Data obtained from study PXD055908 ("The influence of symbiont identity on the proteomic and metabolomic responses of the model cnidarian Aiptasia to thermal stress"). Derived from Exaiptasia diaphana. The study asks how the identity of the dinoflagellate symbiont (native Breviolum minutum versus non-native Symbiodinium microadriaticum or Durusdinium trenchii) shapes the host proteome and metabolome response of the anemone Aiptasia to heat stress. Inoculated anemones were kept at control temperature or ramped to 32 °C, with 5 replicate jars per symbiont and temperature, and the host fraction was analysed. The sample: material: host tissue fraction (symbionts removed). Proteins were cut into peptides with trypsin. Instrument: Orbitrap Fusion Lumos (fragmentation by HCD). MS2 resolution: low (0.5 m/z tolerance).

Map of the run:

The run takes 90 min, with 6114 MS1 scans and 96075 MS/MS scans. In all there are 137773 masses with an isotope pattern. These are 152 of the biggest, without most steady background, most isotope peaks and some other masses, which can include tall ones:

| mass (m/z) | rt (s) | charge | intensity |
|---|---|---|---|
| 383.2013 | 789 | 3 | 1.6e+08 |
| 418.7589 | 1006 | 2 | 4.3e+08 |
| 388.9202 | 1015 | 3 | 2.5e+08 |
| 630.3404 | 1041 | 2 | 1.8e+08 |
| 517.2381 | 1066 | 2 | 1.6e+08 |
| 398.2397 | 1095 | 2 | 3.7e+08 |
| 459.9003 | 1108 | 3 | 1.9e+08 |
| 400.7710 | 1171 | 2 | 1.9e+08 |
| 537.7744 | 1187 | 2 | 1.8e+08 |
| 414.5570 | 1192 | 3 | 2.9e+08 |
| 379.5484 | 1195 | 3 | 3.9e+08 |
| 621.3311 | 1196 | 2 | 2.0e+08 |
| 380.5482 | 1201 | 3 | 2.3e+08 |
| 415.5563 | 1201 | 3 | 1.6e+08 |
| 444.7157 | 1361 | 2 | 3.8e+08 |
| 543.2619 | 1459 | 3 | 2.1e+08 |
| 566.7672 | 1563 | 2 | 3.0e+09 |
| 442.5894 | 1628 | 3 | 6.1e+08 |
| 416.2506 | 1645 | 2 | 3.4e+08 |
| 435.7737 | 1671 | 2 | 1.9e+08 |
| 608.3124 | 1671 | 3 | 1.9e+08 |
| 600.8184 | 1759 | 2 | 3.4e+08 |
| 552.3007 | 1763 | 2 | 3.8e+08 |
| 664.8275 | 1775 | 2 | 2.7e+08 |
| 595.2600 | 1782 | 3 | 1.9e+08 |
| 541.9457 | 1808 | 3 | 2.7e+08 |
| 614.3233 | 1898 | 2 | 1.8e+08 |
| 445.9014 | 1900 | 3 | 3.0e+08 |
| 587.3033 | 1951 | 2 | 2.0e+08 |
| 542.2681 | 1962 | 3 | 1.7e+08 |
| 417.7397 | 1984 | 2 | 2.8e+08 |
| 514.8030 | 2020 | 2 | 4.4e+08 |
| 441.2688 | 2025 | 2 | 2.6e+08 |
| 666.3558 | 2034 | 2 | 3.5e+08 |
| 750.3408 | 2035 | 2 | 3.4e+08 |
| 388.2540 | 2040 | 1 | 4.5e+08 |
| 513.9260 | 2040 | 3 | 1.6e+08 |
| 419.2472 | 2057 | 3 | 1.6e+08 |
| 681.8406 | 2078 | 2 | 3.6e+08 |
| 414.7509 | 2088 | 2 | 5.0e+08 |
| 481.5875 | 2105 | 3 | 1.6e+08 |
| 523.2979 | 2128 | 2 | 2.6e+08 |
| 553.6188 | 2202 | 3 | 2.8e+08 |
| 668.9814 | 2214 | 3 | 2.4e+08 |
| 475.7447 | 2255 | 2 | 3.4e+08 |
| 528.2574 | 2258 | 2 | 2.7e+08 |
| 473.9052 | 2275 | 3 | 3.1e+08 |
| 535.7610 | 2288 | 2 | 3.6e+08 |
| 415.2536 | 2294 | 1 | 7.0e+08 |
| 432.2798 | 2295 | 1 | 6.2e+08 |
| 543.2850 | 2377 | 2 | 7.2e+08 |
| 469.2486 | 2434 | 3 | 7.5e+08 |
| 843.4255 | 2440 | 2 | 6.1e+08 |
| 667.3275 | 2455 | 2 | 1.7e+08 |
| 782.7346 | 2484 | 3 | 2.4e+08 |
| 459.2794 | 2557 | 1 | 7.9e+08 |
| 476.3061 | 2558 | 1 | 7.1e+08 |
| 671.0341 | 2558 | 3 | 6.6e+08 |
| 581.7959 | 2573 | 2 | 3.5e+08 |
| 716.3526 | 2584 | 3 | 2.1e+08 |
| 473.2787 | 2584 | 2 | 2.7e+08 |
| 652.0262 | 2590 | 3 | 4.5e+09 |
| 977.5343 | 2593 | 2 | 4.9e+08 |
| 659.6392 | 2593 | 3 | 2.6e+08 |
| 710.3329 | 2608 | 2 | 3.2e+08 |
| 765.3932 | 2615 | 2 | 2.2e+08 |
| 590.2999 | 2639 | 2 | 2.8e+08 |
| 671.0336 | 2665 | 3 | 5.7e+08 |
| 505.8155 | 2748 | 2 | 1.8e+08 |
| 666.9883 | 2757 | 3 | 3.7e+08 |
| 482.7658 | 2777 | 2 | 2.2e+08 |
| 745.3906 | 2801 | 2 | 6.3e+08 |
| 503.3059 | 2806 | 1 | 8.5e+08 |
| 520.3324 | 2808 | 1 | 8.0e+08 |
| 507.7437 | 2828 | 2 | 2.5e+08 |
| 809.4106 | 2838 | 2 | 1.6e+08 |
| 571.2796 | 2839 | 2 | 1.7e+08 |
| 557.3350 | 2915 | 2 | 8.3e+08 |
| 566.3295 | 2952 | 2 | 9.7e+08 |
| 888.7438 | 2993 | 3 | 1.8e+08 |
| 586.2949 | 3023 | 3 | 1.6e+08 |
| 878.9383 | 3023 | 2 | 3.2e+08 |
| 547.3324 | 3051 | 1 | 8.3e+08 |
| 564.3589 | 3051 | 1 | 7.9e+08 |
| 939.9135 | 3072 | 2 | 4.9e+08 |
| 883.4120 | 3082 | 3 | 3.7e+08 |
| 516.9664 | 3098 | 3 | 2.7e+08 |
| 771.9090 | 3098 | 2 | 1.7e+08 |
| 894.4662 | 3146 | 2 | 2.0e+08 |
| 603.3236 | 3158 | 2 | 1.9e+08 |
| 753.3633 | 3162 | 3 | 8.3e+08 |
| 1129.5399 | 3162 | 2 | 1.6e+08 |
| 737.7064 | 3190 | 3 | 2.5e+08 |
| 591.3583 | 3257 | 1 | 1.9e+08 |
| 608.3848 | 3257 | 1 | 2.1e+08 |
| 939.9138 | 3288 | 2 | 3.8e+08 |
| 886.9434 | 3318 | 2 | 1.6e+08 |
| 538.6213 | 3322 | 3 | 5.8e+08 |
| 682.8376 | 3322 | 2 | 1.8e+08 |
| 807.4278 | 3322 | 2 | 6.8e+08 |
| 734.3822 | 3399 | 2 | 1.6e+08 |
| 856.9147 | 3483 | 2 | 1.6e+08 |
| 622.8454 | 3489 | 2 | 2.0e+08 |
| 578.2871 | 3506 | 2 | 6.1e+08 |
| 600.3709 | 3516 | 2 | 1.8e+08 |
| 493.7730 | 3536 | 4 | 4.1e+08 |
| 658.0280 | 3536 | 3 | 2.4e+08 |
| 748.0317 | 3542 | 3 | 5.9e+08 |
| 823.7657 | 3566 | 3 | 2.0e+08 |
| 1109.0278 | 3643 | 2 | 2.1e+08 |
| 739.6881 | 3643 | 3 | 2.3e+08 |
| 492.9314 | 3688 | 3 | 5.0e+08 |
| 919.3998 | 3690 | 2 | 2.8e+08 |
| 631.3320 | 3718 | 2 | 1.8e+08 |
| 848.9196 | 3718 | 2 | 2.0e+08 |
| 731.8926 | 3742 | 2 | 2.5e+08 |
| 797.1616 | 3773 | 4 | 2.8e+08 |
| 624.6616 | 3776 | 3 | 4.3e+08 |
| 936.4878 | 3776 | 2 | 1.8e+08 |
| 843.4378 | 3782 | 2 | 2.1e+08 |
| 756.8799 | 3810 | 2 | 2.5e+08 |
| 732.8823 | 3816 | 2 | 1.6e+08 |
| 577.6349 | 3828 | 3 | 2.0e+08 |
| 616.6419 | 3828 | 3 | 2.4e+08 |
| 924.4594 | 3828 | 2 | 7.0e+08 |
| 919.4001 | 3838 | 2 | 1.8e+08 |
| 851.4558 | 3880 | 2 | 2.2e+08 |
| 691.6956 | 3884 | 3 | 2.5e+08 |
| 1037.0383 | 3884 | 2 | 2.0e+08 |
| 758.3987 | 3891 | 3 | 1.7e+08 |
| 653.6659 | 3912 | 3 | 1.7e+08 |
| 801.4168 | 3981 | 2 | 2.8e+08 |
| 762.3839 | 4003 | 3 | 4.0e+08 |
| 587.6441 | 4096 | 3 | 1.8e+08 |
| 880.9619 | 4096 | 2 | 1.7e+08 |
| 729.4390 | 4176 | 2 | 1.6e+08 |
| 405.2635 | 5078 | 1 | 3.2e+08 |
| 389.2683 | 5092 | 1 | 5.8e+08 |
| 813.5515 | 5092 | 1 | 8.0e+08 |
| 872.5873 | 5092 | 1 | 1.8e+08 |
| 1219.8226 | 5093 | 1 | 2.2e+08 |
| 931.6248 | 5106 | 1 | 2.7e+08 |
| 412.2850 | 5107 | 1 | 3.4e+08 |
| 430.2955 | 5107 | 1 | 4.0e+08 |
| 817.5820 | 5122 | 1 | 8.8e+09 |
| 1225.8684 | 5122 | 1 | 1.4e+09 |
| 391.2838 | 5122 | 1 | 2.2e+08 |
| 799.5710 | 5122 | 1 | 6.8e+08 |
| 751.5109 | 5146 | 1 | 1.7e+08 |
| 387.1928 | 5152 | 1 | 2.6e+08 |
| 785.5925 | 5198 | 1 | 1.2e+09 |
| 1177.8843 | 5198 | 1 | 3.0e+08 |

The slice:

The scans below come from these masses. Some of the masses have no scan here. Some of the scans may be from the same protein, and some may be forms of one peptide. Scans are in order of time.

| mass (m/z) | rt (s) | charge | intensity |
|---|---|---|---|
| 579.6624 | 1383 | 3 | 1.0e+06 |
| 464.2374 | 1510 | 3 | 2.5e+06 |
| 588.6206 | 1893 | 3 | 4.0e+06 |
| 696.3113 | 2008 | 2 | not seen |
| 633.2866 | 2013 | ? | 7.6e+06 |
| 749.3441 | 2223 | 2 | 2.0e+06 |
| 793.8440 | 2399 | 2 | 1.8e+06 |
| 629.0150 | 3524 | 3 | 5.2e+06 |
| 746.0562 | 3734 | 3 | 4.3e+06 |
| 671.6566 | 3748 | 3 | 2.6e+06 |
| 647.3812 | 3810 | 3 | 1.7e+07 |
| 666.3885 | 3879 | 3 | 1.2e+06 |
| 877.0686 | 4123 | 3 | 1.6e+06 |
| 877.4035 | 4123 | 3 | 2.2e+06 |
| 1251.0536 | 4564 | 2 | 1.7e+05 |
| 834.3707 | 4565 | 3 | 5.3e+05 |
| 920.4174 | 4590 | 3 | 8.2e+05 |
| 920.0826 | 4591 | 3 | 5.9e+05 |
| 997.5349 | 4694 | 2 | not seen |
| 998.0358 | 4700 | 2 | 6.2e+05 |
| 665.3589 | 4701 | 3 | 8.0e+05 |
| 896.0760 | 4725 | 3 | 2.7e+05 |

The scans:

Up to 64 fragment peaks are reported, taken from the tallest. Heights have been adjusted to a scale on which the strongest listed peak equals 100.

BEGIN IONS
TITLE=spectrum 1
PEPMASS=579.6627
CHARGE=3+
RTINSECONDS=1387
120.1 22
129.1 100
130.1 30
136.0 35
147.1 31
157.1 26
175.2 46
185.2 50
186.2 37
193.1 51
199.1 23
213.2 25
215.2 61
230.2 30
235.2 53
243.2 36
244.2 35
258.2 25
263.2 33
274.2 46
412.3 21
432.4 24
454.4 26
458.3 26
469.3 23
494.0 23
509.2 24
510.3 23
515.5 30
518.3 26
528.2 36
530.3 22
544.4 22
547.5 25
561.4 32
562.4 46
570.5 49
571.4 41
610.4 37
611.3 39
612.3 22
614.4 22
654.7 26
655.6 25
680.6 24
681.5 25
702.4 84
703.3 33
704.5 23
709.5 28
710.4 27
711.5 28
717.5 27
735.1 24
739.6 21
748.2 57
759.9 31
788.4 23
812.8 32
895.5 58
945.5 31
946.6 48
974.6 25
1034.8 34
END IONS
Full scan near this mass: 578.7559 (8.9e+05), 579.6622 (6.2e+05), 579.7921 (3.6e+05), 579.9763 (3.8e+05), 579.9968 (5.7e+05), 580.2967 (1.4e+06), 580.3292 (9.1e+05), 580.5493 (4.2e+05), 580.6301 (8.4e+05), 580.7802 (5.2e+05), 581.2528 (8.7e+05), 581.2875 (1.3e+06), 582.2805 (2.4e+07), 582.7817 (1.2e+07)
What each peak is: 147.1 is y1 | 469.3 is y4 | 711.5 is y6 | 1034.8 is y9 | 518.3 is y9++ | 654.7 is y11++ | 748.2 is y13++ | 812.8 is y14++ | 243.2 is b2 | 129.1 is y1-H2O | 215.2 is a2
Match: LESVC(+57.02)NPILNKPKPK, 99%
From: Heat shock 70 kDa protein 4-like (A0A913XJ67)

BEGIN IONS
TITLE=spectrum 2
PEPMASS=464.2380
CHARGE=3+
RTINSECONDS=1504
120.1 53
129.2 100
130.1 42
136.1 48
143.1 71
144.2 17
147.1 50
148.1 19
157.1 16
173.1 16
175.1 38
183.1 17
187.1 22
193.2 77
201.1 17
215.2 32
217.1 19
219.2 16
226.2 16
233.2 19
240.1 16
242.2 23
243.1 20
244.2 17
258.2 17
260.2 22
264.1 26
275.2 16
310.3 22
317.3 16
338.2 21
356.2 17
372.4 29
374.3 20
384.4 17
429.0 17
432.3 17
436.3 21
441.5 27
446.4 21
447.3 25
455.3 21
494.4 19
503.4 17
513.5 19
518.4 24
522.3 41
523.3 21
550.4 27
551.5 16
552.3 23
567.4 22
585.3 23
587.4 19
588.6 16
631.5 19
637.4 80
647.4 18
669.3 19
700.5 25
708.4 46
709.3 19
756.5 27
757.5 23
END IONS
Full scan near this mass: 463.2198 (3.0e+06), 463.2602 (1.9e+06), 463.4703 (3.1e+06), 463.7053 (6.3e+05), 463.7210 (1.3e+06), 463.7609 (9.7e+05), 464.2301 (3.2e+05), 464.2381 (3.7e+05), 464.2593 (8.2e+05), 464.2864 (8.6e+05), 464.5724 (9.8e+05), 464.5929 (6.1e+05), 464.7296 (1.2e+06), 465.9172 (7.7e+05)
What each peak is: 147.1 is y1 | 310.3 is y2 | 447.3 is y3 | 518.4 is y4 | 647.4 is y5 | 567.4 is y9++ | 258.2 is b2 | 631.5 is b5 | 129.2 is y1-H2O | 240.1 is b2-H2O | 338.2 is b3-NH3 | 120.1 is imm(F) | 136.1 is imm(Y)
Match: KEPFELEAHYK, 90%
From: Heat shock 70 kDa protein 4-like (A0A913XJ67)

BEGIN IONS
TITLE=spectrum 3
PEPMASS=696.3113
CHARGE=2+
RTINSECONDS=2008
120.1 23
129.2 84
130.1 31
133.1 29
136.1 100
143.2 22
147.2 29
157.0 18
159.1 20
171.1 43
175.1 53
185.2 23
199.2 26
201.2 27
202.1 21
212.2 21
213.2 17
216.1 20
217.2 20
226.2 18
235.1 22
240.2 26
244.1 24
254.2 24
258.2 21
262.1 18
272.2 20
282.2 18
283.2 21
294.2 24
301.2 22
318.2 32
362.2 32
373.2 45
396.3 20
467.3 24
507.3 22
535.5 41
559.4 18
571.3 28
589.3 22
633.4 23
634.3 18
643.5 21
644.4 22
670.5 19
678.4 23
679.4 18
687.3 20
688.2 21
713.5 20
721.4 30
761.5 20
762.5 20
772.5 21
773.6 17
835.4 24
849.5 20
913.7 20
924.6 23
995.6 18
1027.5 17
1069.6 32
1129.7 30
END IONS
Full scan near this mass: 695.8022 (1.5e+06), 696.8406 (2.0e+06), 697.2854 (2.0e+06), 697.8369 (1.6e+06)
What each peak is: 147.2 is y1 | 294.2 is y2 | 571.3 is y4 | 670.5 is y5 | 301.2 is b3 | 559.4 is b5 | 129.2 is y1-H2O | 185.2 is b2-NH3 | 283.2 is b3-H2O | 687.3 is p-H2O++ | 136.1 is imm(Y)
Match: NSVEEYVYNM(+15.99)K, 80%; something else, 20%
From: Heat shock 70 kDa protein 4-like (A0A913XJ67), if the peptide is right

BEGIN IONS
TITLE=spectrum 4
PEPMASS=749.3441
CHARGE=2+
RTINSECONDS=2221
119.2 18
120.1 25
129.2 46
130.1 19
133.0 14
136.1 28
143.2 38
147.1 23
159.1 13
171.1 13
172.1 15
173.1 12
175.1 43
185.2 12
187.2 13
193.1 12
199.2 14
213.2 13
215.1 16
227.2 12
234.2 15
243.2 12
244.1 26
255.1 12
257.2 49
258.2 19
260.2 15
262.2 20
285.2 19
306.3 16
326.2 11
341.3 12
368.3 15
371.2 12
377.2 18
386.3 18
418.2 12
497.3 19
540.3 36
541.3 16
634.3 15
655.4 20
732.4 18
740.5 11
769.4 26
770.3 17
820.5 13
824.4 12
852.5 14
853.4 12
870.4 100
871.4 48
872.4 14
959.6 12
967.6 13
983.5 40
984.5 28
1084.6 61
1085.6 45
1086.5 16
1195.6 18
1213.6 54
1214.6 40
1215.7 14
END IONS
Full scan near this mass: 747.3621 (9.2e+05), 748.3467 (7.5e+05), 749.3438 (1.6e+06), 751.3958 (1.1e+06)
What each peak is: 175.1 is y1 | 377.2 is y3 | 540.3 is y4 | 655.4 is y5 | 769.4 is y6 | 870.4 is y7 | 983.5 is y8 | 1084.6 is y9 | 1213.6 is y10 | 172.1 is b3 | 285.2 is b4 | 1195.6 is y10-H2O | 497.3 is b6-H2O | 257.2 is a4 | 386.3 is a5 | 740.5 is p-H2O++ | 136.1 is imm(Y) | 541.3 is y4 13C | 871.4 is y7 13C | 984.5 is y8 13C | 1085.6 is y9 13C | 1214.6 is y10 13C
Match: GGGIETITNDYSDR, 99%
From: Heat shock 70 kDa protein 4-like (A0A913XJ67)

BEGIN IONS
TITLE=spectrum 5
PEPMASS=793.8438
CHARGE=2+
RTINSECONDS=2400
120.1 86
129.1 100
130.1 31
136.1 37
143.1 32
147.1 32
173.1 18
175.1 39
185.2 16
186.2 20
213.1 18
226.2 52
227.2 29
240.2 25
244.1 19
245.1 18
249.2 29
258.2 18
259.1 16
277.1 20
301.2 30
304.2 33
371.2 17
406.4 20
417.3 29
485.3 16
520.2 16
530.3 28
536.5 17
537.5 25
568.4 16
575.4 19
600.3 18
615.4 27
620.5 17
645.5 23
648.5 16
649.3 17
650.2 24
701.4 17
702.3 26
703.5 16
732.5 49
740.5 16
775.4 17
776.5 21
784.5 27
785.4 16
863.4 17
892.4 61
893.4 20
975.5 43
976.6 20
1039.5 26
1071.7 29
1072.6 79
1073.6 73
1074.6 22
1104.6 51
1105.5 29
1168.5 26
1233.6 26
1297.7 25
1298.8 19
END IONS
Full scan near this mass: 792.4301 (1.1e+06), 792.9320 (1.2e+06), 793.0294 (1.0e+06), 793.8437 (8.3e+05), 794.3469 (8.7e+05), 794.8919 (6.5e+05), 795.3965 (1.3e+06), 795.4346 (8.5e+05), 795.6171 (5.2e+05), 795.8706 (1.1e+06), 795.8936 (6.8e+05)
What each peak is: 175.1 is y1 | 304.2 is y2 | 417.3 is y3 | 530.3 is y4 | 645.5 is y5 | 732.5 is y6 | 892.4 is y7 | 1039.5 is y8 | 1168.5 is y9 | 1297.7 is y10 | 649.3 is y10++ | 143.1 is b2 | 520.2 is y8++ or a5 | 120.1 is imm(F) | 893.4 is y7 13C | 1298.8 is y10 13C
Match: AAFEEM(+15.99)C(+57.02)SDLIER, 99%
From: Heat shock 70 kDa protein 4-like (A0A913XJ67)

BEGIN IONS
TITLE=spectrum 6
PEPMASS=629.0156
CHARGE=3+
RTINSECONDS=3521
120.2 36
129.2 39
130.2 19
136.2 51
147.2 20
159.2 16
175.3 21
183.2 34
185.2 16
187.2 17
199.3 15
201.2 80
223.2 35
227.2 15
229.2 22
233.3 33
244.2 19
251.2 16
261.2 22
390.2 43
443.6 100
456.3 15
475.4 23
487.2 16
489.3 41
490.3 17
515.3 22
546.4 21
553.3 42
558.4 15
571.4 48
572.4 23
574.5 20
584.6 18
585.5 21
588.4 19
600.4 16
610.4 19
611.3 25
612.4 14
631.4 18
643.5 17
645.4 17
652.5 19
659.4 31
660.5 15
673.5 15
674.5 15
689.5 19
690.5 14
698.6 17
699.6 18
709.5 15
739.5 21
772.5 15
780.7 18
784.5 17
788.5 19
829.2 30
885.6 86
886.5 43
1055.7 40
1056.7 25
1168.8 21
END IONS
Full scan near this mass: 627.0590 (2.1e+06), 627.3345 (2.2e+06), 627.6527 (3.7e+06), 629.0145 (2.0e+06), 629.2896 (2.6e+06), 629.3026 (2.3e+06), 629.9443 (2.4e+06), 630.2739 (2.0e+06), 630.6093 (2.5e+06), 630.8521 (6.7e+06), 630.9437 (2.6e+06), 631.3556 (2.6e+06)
What each peak is: 147.2 is y1 | 159.2 is y3++ | 558.4 is y5 | 673.5 is y6 | 788.5 is y7 | 885.6 is y8 | 443.6 is y8++ | 1055.7 is y10 | 1168.8 is y11 | 390.2 is y11+++ | 780.7 is y14++ | 829.2 is y15++ | 553.3 is y15+++ | 229.2 is b2 | 489.3 is b4 | 129.2 is y1-H2O | 600.4 is b5-H2O | 201.2 is a2 | 136.2 is imm(Y) | 490.3 is b4 13C | 886.5 is y8 13C | 1056.7 is y10 13C
Match: EVPYEVIGLPDDKIGIK, 99%
From: Heat shock 70 kDa protein 4-like (A0A913XJ67)

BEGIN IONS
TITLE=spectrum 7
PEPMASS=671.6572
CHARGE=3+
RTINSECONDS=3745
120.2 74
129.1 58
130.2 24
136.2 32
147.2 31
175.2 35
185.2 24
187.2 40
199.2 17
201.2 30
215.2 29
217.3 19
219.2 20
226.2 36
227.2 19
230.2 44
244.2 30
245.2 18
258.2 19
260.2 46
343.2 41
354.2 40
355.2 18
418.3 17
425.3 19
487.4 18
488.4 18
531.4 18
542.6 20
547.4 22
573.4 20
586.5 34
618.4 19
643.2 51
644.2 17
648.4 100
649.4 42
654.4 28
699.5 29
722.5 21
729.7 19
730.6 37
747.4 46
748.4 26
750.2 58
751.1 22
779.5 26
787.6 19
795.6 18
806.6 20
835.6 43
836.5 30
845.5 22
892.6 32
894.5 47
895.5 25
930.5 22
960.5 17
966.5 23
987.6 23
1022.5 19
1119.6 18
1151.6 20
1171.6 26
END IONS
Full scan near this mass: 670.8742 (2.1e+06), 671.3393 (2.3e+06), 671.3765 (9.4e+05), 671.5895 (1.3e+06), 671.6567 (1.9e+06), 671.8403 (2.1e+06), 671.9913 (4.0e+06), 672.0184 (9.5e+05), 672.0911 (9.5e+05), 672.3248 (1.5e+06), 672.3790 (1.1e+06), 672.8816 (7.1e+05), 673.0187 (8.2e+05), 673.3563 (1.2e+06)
What each peak is: 175.2 is y1 | 418.3 is y3 | 547.4 is y4 | 648.4 is y5 | 747.4 is y6 | 894.5 is y7 | 1022.5 is y8 | 1151.6 is y9 | 779.5 is y12++ | 892.6 is y14++ | 230.2 is b2 | 343.2 is b3 | 699.5 is b6 | 1119.6 is b9 | 845.5 is b7-NH3 | 487.4 is b8-H2O++ | 120.2 is imm(F) | 136.2 is imm(Y) | 649.4 is y5 13C | 748.4 is y6 13C | 895.5 is y7 13C
Match: NDLLDKYEQFVTEQDR, 99%
From: Heat shock 70 kDa protein 4-like (A0A913XJ67)

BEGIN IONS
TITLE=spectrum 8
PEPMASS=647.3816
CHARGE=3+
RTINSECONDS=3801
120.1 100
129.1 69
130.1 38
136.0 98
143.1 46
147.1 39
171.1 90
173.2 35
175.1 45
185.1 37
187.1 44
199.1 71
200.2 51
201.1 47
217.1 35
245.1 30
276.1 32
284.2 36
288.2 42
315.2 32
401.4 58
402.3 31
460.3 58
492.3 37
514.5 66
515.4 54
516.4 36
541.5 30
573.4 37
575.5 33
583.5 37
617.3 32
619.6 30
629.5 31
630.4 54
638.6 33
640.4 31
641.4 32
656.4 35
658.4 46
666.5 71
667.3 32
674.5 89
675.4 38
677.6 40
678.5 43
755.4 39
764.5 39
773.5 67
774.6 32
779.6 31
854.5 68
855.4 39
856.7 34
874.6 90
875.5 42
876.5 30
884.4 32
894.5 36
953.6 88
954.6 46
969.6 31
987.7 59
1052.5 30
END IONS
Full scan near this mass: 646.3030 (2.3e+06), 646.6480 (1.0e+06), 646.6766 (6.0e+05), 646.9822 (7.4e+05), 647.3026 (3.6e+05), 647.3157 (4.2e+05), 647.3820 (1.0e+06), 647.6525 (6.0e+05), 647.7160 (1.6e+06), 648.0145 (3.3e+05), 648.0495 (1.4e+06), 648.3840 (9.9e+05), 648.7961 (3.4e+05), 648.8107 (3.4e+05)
What each peak is: 147.1 is y1 | 276.1 is y2 | 460.3 is y4 | 573.4 is y5 | 674.5 is y6 | 773.5 is y7 | 874.6 is y8 | 987.7 is y9 | 199.1 is b2 | 658.4 is b6 | 755.4 is b7 | 854.5 is b8 | 953.6 is b9 | 171.1 is a2 | 675.4 is y6 13C | 774.6 is y7 13C | 855.4 is b8 13C | 875.5 is y8 13C | 954.6 is b9 13C
Match: VVDTKDPVVLTVTILAEK, 99%
From: Heat shock 70 kDa protein 4-like (A0A913XJ67)

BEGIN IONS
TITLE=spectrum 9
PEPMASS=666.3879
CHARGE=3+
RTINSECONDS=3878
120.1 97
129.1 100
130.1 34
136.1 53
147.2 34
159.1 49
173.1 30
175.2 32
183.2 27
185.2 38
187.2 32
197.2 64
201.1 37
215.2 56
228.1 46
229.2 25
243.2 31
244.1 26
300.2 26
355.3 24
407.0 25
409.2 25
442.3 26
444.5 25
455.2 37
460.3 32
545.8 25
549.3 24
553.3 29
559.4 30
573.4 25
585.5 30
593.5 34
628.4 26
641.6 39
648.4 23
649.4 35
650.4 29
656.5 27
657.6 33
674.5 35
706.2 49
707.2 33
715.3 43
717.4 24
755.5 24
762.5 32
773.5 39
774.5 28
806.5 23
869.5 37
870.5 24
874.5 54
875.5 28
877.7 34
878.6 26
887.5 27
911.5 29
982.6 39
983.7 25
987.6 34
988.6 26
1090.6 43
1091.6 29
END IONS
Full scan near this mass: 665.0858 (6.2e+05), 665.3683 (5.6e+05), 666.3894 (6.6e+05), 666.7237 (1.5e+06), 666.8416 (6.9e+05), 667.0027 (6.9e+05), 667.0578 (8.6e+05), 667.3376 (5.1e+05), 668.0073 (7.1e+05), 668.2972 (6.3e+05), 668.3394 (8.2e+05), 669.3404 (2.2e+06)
Against scan 8, the neutral mass is about 57.02 Da heavier. Shared peaks include scan 8's y1, y4, y5, y6, y7, y8 and y9. Moved by the same mass: scan 8's b6 to 715.3, b8 to 911.5.
What each peak is: 147.2 is y1 | 460.3 is y4 | 573.4 is y5 | 674.5 is y6 | 773.5 is y7 | 874.5 is y8 | 987.6 is y9 | 593.5 is y11++ | 715.3 is b6 | 407.0 is b7++ | 911.5 is b8 | 442.3 is y4-H2O | 656.5 is y6-H2O | 755.5 is y7-H2O | 553.3 is b10-H2O++ | 228.1 is a2 | 129.1 is a1 or y1-H2O | 875.5 is y8 13C | 988.6 is y9 13C
Match: (+57.02)-VVDTKDPVVLTVTILAEK, 70%; something else, 30%
From: Heat shock 70 kDa protein 4-like (A0A913XJ67), if the peptide is right

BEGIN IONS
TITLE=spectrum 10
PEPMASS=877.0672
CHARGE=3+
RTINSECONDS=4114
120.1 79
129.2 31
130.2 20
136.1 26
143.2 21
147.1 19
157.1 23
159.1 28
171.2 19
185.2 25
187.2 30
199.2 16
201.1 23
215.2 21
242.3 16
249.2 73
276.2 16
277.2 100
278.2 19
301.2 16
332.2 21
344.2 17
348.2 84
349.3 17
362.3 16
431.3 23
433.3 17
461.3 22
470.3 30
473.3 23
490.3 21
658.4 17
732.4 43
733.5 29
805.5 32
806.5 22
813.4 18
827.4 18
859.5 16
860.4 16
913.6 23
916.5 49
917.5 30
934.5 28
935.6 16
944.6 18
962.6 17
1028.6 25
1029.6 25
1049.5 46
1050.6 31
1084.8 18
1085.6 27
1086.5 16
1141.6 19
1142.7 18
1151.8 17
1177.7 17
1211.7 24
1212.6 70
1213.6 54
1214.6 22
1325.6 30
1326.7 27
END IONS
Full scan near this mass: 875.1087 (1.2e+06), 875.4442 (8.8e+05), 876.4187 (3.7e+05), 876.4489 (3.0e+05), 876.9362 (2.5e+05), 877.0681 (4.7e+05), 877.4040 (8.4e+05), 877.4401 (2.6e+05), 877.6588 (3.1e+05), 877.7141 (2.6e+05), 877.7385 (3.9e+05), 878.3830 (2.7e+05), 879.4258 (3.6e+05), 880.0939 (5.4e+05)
What each peak is: 147.1 is y1 | 362.3 is y3 | 490.3 is y4 | 805.5 is y7 | 934.5 is y8 | 1049.5 is y9 | 1212.6 is y10 | 1325.6 is y11 | 813.4 is y13++ | 913.6 is y15++ | 1028.6 is y17++ | 1141.6 is y19++ | 277.2 is b2 | 348.2 is b3 | 461.3 is b4 | 129.2 is y1-H2O | 916.5 is y8-H2O | 249.2 is a2 | 433.3 is a4 | 120.1 is imm(F) | 136.1 is imm(Y) | 159.1 is imm(W) | 917.5 is y8-H2O 13C | 935.6 is y8 13C | 1050.6 is y9 13C | 1213.6 is y10 13C | 1326.7 is y11 13C
Match: FEAILDDAENWLYDEGEEQSKK, 99%
From: Heat shock 70 kDa protein 4-like (A0A913XJ67)

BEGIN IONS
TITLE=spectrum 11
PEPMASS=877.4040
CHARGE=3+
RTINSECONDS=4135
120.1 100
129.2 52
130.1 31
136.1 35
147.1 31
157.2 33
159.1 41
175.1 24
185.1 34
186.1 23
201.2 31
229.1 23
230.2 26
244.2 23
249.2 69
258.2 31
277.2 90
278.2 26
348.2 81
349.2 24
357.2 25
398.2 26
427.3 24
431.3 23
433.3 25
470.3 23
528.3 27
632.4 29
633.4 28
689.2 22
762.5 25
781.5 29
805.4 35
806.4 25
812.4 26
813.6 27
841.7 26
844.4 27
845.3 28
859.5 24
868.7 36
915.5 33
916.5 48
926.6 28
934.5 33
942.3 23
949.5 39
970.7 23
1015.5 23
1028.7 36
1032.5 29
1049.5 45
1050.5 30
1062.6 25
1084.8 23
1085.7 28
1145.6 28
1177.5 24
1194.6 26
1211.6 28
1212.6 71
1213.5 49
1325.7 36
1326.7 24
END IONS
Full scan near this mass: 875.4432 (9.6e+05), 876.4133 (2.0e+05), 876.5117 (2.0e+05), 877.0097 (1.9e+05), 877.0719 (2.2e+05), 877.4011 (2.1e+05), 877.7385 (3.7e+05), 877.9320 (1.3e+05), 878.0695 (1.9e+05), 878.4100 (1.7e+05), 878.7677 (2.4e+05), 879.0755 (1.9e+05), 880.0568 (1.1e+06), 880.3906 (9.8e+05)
What each peak is: 147.1 is y1 | 805.4 is y7 | 934.5 is y8 | 1049.5 is y9 | 1212.6 is y10 | 1325.7 is y11 | 813.6 is y13++ | 1028.7 is y17++ | 277.2 is b2 | 348.2 is b3 | 129.2 is y1-H2O | 916.5 is y8-H2O | 1032.5 is y9-NH3 | 1194.6 is y10-H2O | 249.2 is a2 | 433.3 is a4 | 120.1 is imm(F) | 136.1 is imm(Y) | 159.1 is imm(W) | 1050.5 is y9 13C | 1213.5 is y10 13C | 1326.7 is y11 13C
Match: FEAILDDAENWLYDEGEEQSKK via the M+1 peak, 99%
From: Heat shock 70 kDa protein 4-like (A0A913XJ67)

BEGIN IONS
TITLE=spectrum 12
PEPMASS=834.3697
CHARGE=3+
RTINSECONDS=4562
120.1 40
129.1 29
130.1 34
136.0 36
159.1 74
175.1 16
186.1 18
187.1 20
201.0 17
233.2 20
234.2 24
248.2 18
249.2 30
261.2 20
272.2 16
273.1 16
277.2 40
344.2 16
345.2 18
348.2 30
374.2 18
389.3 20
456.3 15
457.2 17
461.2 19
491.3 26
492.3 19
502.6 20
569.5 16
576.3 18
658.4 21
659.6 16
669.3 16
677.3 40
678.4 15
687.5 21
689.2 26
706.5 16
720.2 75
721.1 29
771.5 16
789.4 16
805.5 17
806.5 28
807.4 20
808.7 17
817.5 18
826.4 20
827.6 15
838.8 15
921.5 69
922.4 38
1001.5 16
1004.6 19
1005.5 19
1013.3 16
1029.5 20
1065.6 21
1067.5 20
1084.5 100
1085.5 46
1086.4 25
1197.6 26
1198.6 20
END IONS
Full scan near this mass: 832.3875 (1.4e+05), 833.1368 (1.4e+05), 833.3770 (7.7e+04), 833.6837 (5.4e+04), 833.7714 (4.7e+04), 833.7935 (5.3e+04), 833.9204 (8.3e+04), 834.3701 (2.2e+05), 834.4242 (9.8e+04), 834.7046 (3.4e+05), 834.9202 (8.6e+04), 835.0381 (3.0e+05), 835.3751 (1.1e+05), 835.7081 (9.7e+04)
Compared with scan 10, this peptide measures about 128.09 Da lighter. Recurring here: that scan's b2 and b3. Shifted by that mass: scan 10's y3 to 234.2 (y2 here), y7 to 677.3 (y6 here), y8 to 806.5 (y7 here), y9 to 921.5 (y8 here), y10 to 1084.5 (y9 here).
What each peak is: 234.2 is y2 | 491.3 is y4 | 677.3 is y6 | 806.5 is y7 | 921.5 is y8 | 1084.5 is y9 | 1197.6 is y10 | 277.2 is b2 | 348.2 is b3 | 1004.6 is b9 | 129.1 is y1-H2O | 130.1 is y1-NH3 | 789.4 is y7-NH3 | 249.2 is a2 | 345.2 is y3-NH3 or b6++ | 461.2 is b4 or y8++ | 120.1 is imm(F) | 136.0 is imm(Y) | 159.1 is imm(W) | 678.4 is y6 13C | 922.4 is y8 13C | 1085.5 is y9 13C | 1198.6 is y10 13C
Match: FEAILDDAENWLYDEGEEQSK, 99%
From: Heat shock 70 kDa protein 4-like (A0A913XJ67)

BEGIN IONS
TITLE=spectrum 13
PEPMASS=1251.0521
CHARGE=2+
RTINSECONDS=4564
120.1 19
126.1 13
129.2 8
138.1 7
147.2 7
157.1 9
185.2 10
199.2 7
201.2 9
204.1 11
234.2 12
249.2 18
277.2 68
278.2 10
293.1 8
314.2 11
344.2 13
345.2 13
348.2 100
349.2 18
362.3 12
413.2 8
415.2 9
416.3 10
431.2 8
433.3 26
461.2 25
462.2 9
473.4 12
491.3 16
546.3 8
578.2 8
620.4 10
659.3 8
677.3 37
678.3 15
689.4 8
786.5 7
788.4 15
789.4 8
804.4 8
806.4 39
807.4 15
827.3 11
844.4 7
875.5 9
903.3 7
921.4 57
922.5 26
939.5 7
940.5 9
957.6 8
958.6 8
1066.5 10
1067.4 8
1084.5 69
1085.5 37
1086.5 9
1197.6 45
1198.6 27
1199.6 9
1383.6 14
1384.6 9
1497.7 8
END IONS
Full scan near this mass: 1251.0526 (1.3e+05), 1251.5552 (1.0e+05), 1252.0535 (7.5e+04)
The same neutral mass as scan 12, at another charge and at about the same time. Shared peaks include scan 12's b3, y2, y4, y6, y7, y8, y9 and y10.
What each peak is: 147.2 is y1 | 234.2 is y2 | 362.3 is y3 | 491.3 is y4 | 620.4 is y5 | 677.3 is y6 | 806.4 is y7 | 921.4 is y8 | 1084.5 is y9 | 1197.6 is y10 | 1383.6 is y11 | 1497.7 is y12 | 277.2 is b2 | 348.2 is b3 | 461.2 is b4 | 689.4 is b6 | 804.4 is b7 | 875.5 is b8 | 129.2 is y1-H2O | 344.2 is y3-H2O | 345.2 is y3-NH3 | 473.4 is y4-H2O | 659.3 is y6-H2O | 788.4 is y7-H2O | 903.3 is y8-H2O | 1066.5 is y9-H2O | 786.5 is b7-H2O | 249.2 is a2 | 433.3 is a4 | 546.3 is a5 | 462.2 is b4 13C | 678.3 is y6 13C | 807.4 is y7 13C | 922.5 is y8 13C | 1085.5 is y9 13C | 1198.6 is y10 13C | 1384.6 is y11 13C
Match: FEAILDDAENWLYDEGEEQSK, 99%
From: Heat shock 70 kDa protein 4-like (A0A913XJ67)

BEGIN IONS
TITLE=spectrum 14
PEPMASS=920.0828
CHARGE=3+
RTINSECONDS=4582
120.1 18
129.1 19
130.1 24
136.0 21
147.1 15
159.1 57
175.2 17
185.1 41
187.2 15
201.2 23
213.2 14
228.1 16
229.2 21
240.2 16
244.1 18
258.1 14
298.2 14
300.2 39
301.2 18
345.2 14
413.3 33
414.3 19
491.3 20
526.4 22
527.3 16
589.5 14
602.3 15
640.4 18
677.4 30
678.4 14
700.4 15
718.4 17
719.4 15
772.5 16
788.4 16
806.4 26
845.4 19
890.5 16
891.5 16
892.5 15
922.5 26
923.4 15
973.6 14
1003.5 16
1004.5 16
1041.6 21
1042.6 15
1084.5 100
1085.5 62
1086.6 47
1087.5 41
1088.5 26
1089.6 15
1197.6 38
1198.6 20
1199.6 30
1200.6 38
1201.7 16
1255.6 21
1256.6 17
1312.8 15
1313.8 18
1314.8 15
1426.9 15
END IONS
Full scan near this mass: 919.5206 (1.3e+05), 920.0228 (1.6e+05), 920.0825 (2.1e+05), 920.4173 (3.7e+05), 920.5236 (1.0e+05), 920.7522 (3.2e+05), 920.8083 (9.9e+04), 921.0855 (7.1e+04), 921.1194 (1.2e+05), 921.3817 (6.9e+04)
Compared with scan 13, this peptide measures about 257.14 Da heavier. The peaks in common include that scan's y1, y4, y6, y7, y9 and y10. Shifted by that mass: scan 13's b4 to 718.4 (b6 here).
What each peak is: 147.1 is y1 | 491.3 is y4 | 677.4 is y6 | 806.4 is y7 | 1084.5 is y9 | 1197.6 is y10 | 258.1 is b2 | 718.4 is b6 | 1041.6 is b17++ | 129.1 is y1-H2O | 788.4 is y7-H2O | 240.2 is b2-H2O | 700.4 is b6-H2O | 772.5 is b13-H2O++ | 120.1 is imm(F) | 136.0 is imm(Y) | 159.1 is imm(W) | 678.4 is y6 13C | 1085.5 is y9 13C | 1198.6 is y10 13C
Match: EKFEAILDDAENWLYDEGEEQSK, 90%
From: Heat shock 70 kDa protein 4-like (A0A913XJ67)

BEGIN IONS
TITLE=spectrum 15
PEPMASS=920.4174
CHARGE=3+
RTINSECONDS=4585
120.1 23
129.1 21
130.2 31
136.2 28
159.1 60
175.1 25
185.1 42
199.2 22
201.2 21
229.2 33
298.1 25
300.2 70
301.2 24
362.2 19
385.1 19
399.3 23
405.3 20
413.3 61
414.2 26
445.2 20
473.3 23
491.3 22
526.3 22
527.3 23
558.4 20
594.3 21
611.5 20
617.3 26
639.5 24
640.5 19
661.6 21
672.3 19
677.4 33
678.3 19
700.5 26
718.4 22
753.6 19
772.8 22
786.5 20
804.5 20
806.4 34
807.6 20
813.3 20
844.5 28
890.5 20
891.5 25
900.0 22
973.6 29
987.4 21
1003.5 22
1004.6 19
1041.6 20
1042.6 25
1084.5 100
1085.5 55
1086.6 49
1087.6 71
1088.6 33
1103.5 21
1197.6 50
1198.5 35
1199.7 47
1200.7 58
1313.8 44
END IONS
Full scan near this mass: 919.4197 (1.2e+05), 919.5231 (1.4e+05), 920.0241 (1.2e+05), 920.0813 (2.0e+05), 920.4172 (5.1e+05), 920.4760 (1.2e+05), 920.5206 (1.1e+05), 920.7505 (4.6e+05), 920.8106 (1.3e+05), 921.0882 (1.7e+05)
What each peak is: 362.2 is y3 | 491.3 is y4 | 677.4 is y6 | 806.4 is y7 | 1084.5 is y9 | 1197.6 is y10 | 405.3 is b3 | 718.4 is b6 | 1041.6 is b17++ | 129.1 is y1-H2O | 473.3 is y4-H2O | 700.5 is b6-H2O | 120.1 is imm(F) | 136.2 is imm(Y) | 159.1 is imm(W) | 678.3 is y6 13C | 807.6 is y7 13C | 1085.5 is y9 13C | 1198.5 is y10 13C
Match: EKFEAILDDAENWLYDEGEEQSK via the M+1 peak, 90%
From: Heat shock 70 kDa protein 4-like (A0A913XJ67)

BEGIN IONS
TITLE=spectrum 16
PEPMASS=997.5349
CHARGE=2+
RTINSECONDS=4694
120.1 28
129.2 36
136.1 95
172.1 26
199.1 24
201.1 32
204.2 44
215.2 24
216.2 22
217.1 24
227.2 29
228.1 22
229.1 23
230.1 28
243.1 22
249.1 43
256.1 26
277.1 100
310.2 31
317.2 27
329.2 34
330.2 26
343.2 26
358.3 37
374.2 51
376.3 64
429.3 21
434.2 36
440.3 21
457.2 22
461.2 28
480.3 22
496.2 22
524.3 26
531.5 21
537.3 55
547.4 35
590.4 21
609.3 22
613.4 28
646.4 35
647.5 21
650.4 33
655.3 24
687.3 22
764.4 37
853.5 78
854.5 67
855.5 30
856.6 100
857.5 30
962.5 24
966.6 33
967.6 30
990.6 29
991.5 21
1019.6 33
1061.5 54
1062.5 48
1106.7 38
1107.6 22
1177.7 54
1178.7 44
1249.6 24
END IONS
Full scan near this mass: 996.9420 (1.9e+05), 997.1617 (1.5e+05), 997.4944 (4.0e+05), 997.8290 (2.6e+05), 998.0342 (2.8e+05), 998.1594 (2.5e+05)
What each peak is: 434.2 is y3 | 547.4 is y4 | 646.4 is y5 | 856.6 is y7 | 1019.6 is y8 | 1106.7 is y9 | 1177.7 is y10 | 277.1 is b2 | 376.3 is b3 | 129.2 is y1-H2O | 358.3 is b3-H2O | 457.2 is b4-H2O | 687.3 is b6-NH3 | 249.1 is a2 | 120.1 is imm(F) | 136.1 is imm(Y) | 857.5 is y7 13C | 1107.6 is y9 13C | 1178.7 is y10 13C
Match: EFVVNDIASYPIVLTWK, 99%
From: Heat shock 70 kDa protein 4-like (A0A913XJ67)

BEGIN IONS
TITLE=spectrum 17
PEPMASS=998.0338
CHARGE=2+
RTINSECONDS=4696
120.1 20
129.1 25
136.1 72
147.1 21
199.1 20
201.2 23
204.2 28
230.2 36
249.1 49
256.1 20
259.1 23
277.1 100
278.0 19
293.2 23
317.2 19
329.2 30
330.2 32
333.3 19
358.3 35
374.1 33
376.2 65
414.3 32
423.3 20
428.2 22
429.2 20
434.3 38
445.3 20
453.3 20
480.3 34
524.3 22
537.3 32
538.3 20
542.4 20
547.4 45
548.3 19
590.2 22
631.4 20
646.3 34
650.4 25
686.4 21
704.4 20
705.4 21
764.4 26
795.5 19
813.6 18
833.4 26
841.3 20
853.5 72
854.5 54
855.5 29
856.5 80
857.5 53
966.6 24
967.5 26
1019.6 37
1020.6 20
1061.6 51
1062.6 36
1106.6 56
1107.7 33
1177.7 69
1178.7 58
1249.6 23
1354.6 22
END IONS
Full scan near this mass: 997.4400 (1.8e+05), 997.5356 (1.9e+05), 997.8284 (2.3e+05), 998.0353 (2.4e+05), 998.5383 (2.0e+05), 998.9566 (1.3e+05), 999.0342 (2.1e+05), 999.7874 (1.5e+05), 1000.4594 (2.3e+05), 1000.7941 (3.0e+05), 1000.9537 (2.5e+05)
What each peak is: 147.1 is y1 | 333.3 is y2 | 434.3 is y3 | 547.4 is y4 | 646.3 is y5 | 856.5 is y7 | 1019.6 is y8 | 1106.6 is y9 | 1177.7 is y10 | 277.1 is b2 | 376.2 is b3 | 704.4 is b6 | 129.1 is y1-H2O | 259.1 is b2-H2O | 686.4 is b6-H2O | 249.1 is a2 | 120.1 is imm(F) | 136.1 is imm(Y) | 548.3 is y4 13C | 857.5 is y7 13C | 1020.6 is y8 13C | 1107.7 is y9 13C | 1178.7 is y10 13C
Match: EFVVNDIASYPIVLTWK via the M+1 peak, 98%
From: Heat shock 70 kDa protein 4-like (A0A913XJ67)

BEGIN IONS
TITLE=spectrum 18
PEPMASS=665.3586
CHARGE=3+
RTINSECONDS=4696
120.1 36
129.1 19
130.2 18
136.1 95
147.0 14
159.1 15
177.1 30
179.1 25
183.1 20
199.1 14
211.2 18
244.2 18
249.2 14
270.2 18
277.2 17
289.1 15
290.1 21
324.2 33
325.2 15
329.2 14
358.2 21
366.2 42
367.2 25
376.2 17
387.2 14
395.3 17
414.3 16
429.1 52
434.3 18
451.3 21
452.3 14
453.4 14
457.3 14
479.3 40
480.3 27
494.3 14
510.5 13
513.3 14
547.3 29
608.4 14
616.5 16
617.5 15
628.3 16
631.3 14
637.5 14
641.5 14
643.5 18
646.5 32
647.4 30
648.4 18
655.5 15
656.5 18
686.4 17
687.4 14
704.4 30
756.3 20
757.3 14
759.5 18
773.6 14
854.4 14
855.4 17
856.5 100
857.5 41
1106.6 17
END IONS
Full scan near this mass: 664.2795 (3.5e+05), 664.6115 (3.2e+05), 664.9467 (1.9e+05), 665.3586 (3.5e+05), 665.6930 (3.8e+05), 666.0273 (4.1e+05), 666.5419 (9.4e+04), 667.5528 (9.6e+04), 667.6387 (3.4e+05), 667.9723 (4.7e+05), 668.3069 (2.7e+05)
Same neutral mass as scan 16, at another charge and at about the same time. Recurring here: scan 16's b2, b3, y3, y4, y5, y7 and y9.
What each peak is: 147.0 is y1 | 434.3 is y3 | 547.3 is y4 | 646.5 is y5 | 324.2 is y5++ | 759.5 is y6 | 856.5 is y7 | 429.1 is y7++ | 510.5 is y8++ | 1106.6 is y9 | 277.2 is b2 | 376.2 is b3 | 704.4 is b6 | 129.1 is y1-H2O | 628.3 is y5-H2O | 358.2 is b3-H2O | 457.3 is b4-H2O | 686.4 is b6-H2O | 479.3 is b9-H2O++ | 249.2 is a2 | 120.1 is imm(F) | 136.1 is imm(Y) | 159.1 is imm(W) | 857.5 is y7 13C
Match: EFVVNDIASYPIVLTWK, 99%
From: Heat shock 70 kDa protein 4-like (A0A913XJ67)

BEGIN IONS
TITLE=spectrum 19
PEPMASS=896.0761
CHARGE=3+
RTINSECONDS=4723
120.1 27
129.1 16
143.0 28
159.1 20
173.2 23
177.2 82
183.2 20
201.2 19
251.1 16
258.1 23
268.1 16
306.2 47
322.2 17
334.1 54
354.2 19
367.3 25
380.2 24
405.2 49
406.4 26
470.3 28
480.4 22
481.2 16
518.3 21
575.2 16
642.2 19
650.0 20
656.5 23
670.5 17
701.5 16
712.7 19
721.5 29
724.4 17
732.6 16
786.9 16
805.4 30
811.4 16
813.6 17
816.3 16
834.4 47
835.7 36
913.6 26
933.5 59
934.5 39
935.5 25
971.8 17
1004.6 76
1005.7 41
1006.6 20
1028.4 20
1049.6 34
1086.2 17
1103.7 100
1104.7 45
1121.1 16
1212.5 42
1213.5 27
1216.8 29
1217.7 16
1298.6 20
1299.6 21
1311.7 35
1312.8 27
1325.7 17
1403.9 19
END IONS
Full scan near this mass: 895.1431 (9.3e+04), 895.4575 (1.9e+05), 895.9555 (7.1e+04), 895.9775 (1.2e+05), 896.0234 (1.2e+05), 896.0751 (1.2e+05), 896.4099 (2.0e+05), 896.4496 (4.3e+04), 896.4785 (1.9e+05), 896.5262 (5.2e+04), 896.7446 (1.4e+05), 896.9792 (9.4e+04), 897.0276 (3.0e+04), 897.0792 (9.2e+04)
Compared with scan 10, the neutral mass is about 57.03 Da heavier. Recurring here: that scan's y7, y9, y10, y11, y13++, y15++ and y17++. Shifted by that mass: scan 10's b2 to 334.1, b3 to 405.2, b4 to 518.3.
What each peak is: 805.4 is y7 | 1049.6 is y9 | 1212.5 is y10 | 1325.7 is y11 | 813.6 is y13++ | 913.6 is y15++ | 1028.4 is y17++ | 334.1 is b2 | 405.2 is b3 | 518.3 is b4 | 129.1 is y1-H2O | 177.2 is a1 | 306.2 is a2 | 120.1 is imm(F) | 159.1 is imm(W) | 1213.5 is y10 13C
Match: (+57.02)-FEAILDDAENWLYDEGEEQSKK, 65%; FE(+57.02)AILDDAENWLYDEGEEQSKK, 5%; something else, 30%
From: Heat shock 70 kDa protein 4-like (A0A913XJ67), if the peptide is right

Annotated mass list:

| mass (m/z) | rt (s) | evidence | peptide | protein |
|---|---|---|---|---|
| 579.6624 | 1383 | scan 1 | LESVC(+57.02)NPILNKPKPK | Heat shock 70 kDa protein 4-like (A0A913XJ67) |
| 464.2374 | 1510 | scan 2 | KEPFELEAHYK | Heat shock 70 kDa protein 4-like (A0A913XJ67) |
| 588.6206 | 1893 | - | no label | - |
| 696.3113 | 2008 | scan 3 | NSVEEYVYNM(+15.99)K (uncertain) | Heat shock 70 kDa protein 4-like (A0A913XJ67), if the peptide is right |
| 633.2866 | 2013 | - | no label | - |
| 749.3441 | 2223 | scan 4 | GGGIETITNDYSDR | Heat shock 70 kDa protein 4-like (A0A913XJ67) |
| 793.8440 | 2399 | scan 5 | AAFEEM(+15.99)C(+57.02)SDLIER | Heat shock 70 kDa protein 4-like (A0A913XJ67) |
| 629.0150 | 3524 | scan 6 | EVPYEVIGLPDDKIGIK | Heat shock 70 kDa protein 4-like (A0A913XJ67) |
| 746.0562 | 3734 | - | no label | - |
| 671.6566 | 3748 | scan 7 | NDLLDKYEQFVTEQDR | Heat shock 70 kDa protein 4-like (A0A913XJ67) |
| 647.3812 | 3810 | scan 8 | VVDTKDPVVLTVTILAEK | Heat shock 70 kDa protein 4-like (A0A913XJ67) |
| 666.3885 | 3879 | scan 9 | (+57.02)-VVDTKDPVVLTVTILAEK (uncertain) | Heat shock 70 kDa protein 4-like (A0A913XJ67), if the peptide is right |
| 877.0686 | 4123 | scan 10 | FEAILDDAENWLYDEGEEQSKK | Heat shock 70 kDa protein 4-like (A0A913XJ67) |
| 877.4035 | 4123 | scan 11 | FEAILDDAENWLYDEGEEQSKK via the M+1 peak | Heat shock 70 kDa protein 4-like (A0A913XJ67) |
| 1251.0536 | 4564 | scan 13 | FEAILDDAENWLYDEGEEQSK | Heat shock 70 kDa protein 4-like (A0A913XJ67) |
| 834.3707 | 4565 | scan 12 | FEAILDDAENWLYDEGEEQSK | Heat shock 70 kDa protein 4-like (A0A913XJ67) |
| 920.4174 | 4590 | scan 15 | EKFEAILDDAENWLYDEGEEQSK via the M+1 peak | Heat shock 70 kDa protein 4-like (A0A913XJ67) |
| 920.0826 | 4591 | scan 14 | EKFEAILDDAENWLYDEGEEQSK | Heat shock 70 kDa protein 4-like (A0A913XJ67) |
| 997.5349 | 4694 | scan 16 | EFVVNDIASYPIVLTWK | Heat shock 70 kDa protein 4-like (A0A913XJ67) |
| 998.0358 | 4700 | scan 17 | EFVVNDIASYPIVLTWK via the M+1 peak | Heat shock 70 kDa protein 4-like (A0A913XJ67) |
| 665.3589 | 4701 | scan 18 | EFVVNDIASYPIVLTWK | Heat shock 70 kDa protein 4-like (A0A913XJ67) |
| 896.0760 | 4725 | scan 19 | (+57.02)-FEAILDDAENWLYDEGEEQSKK (uncertain) | Heat shock 70 kDa protein 4-like (A0A913XJ67), if the peptide is right |

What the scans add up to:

- Scans 1, 2, 4, 5, 6, 7, 8, 10, 11, 12, 13, 14, 15, 16, 17 and 18: 11 peptides of Heat shock 70 kDa protein 4-like (A0A913XJ67). These scans cover residues 20-33, 86-102, 302-314, 389-405, 435-445, 638-677, 763-780 and 783-797 of its 848 residues. Scans 3, 9 and 19 may belong here too.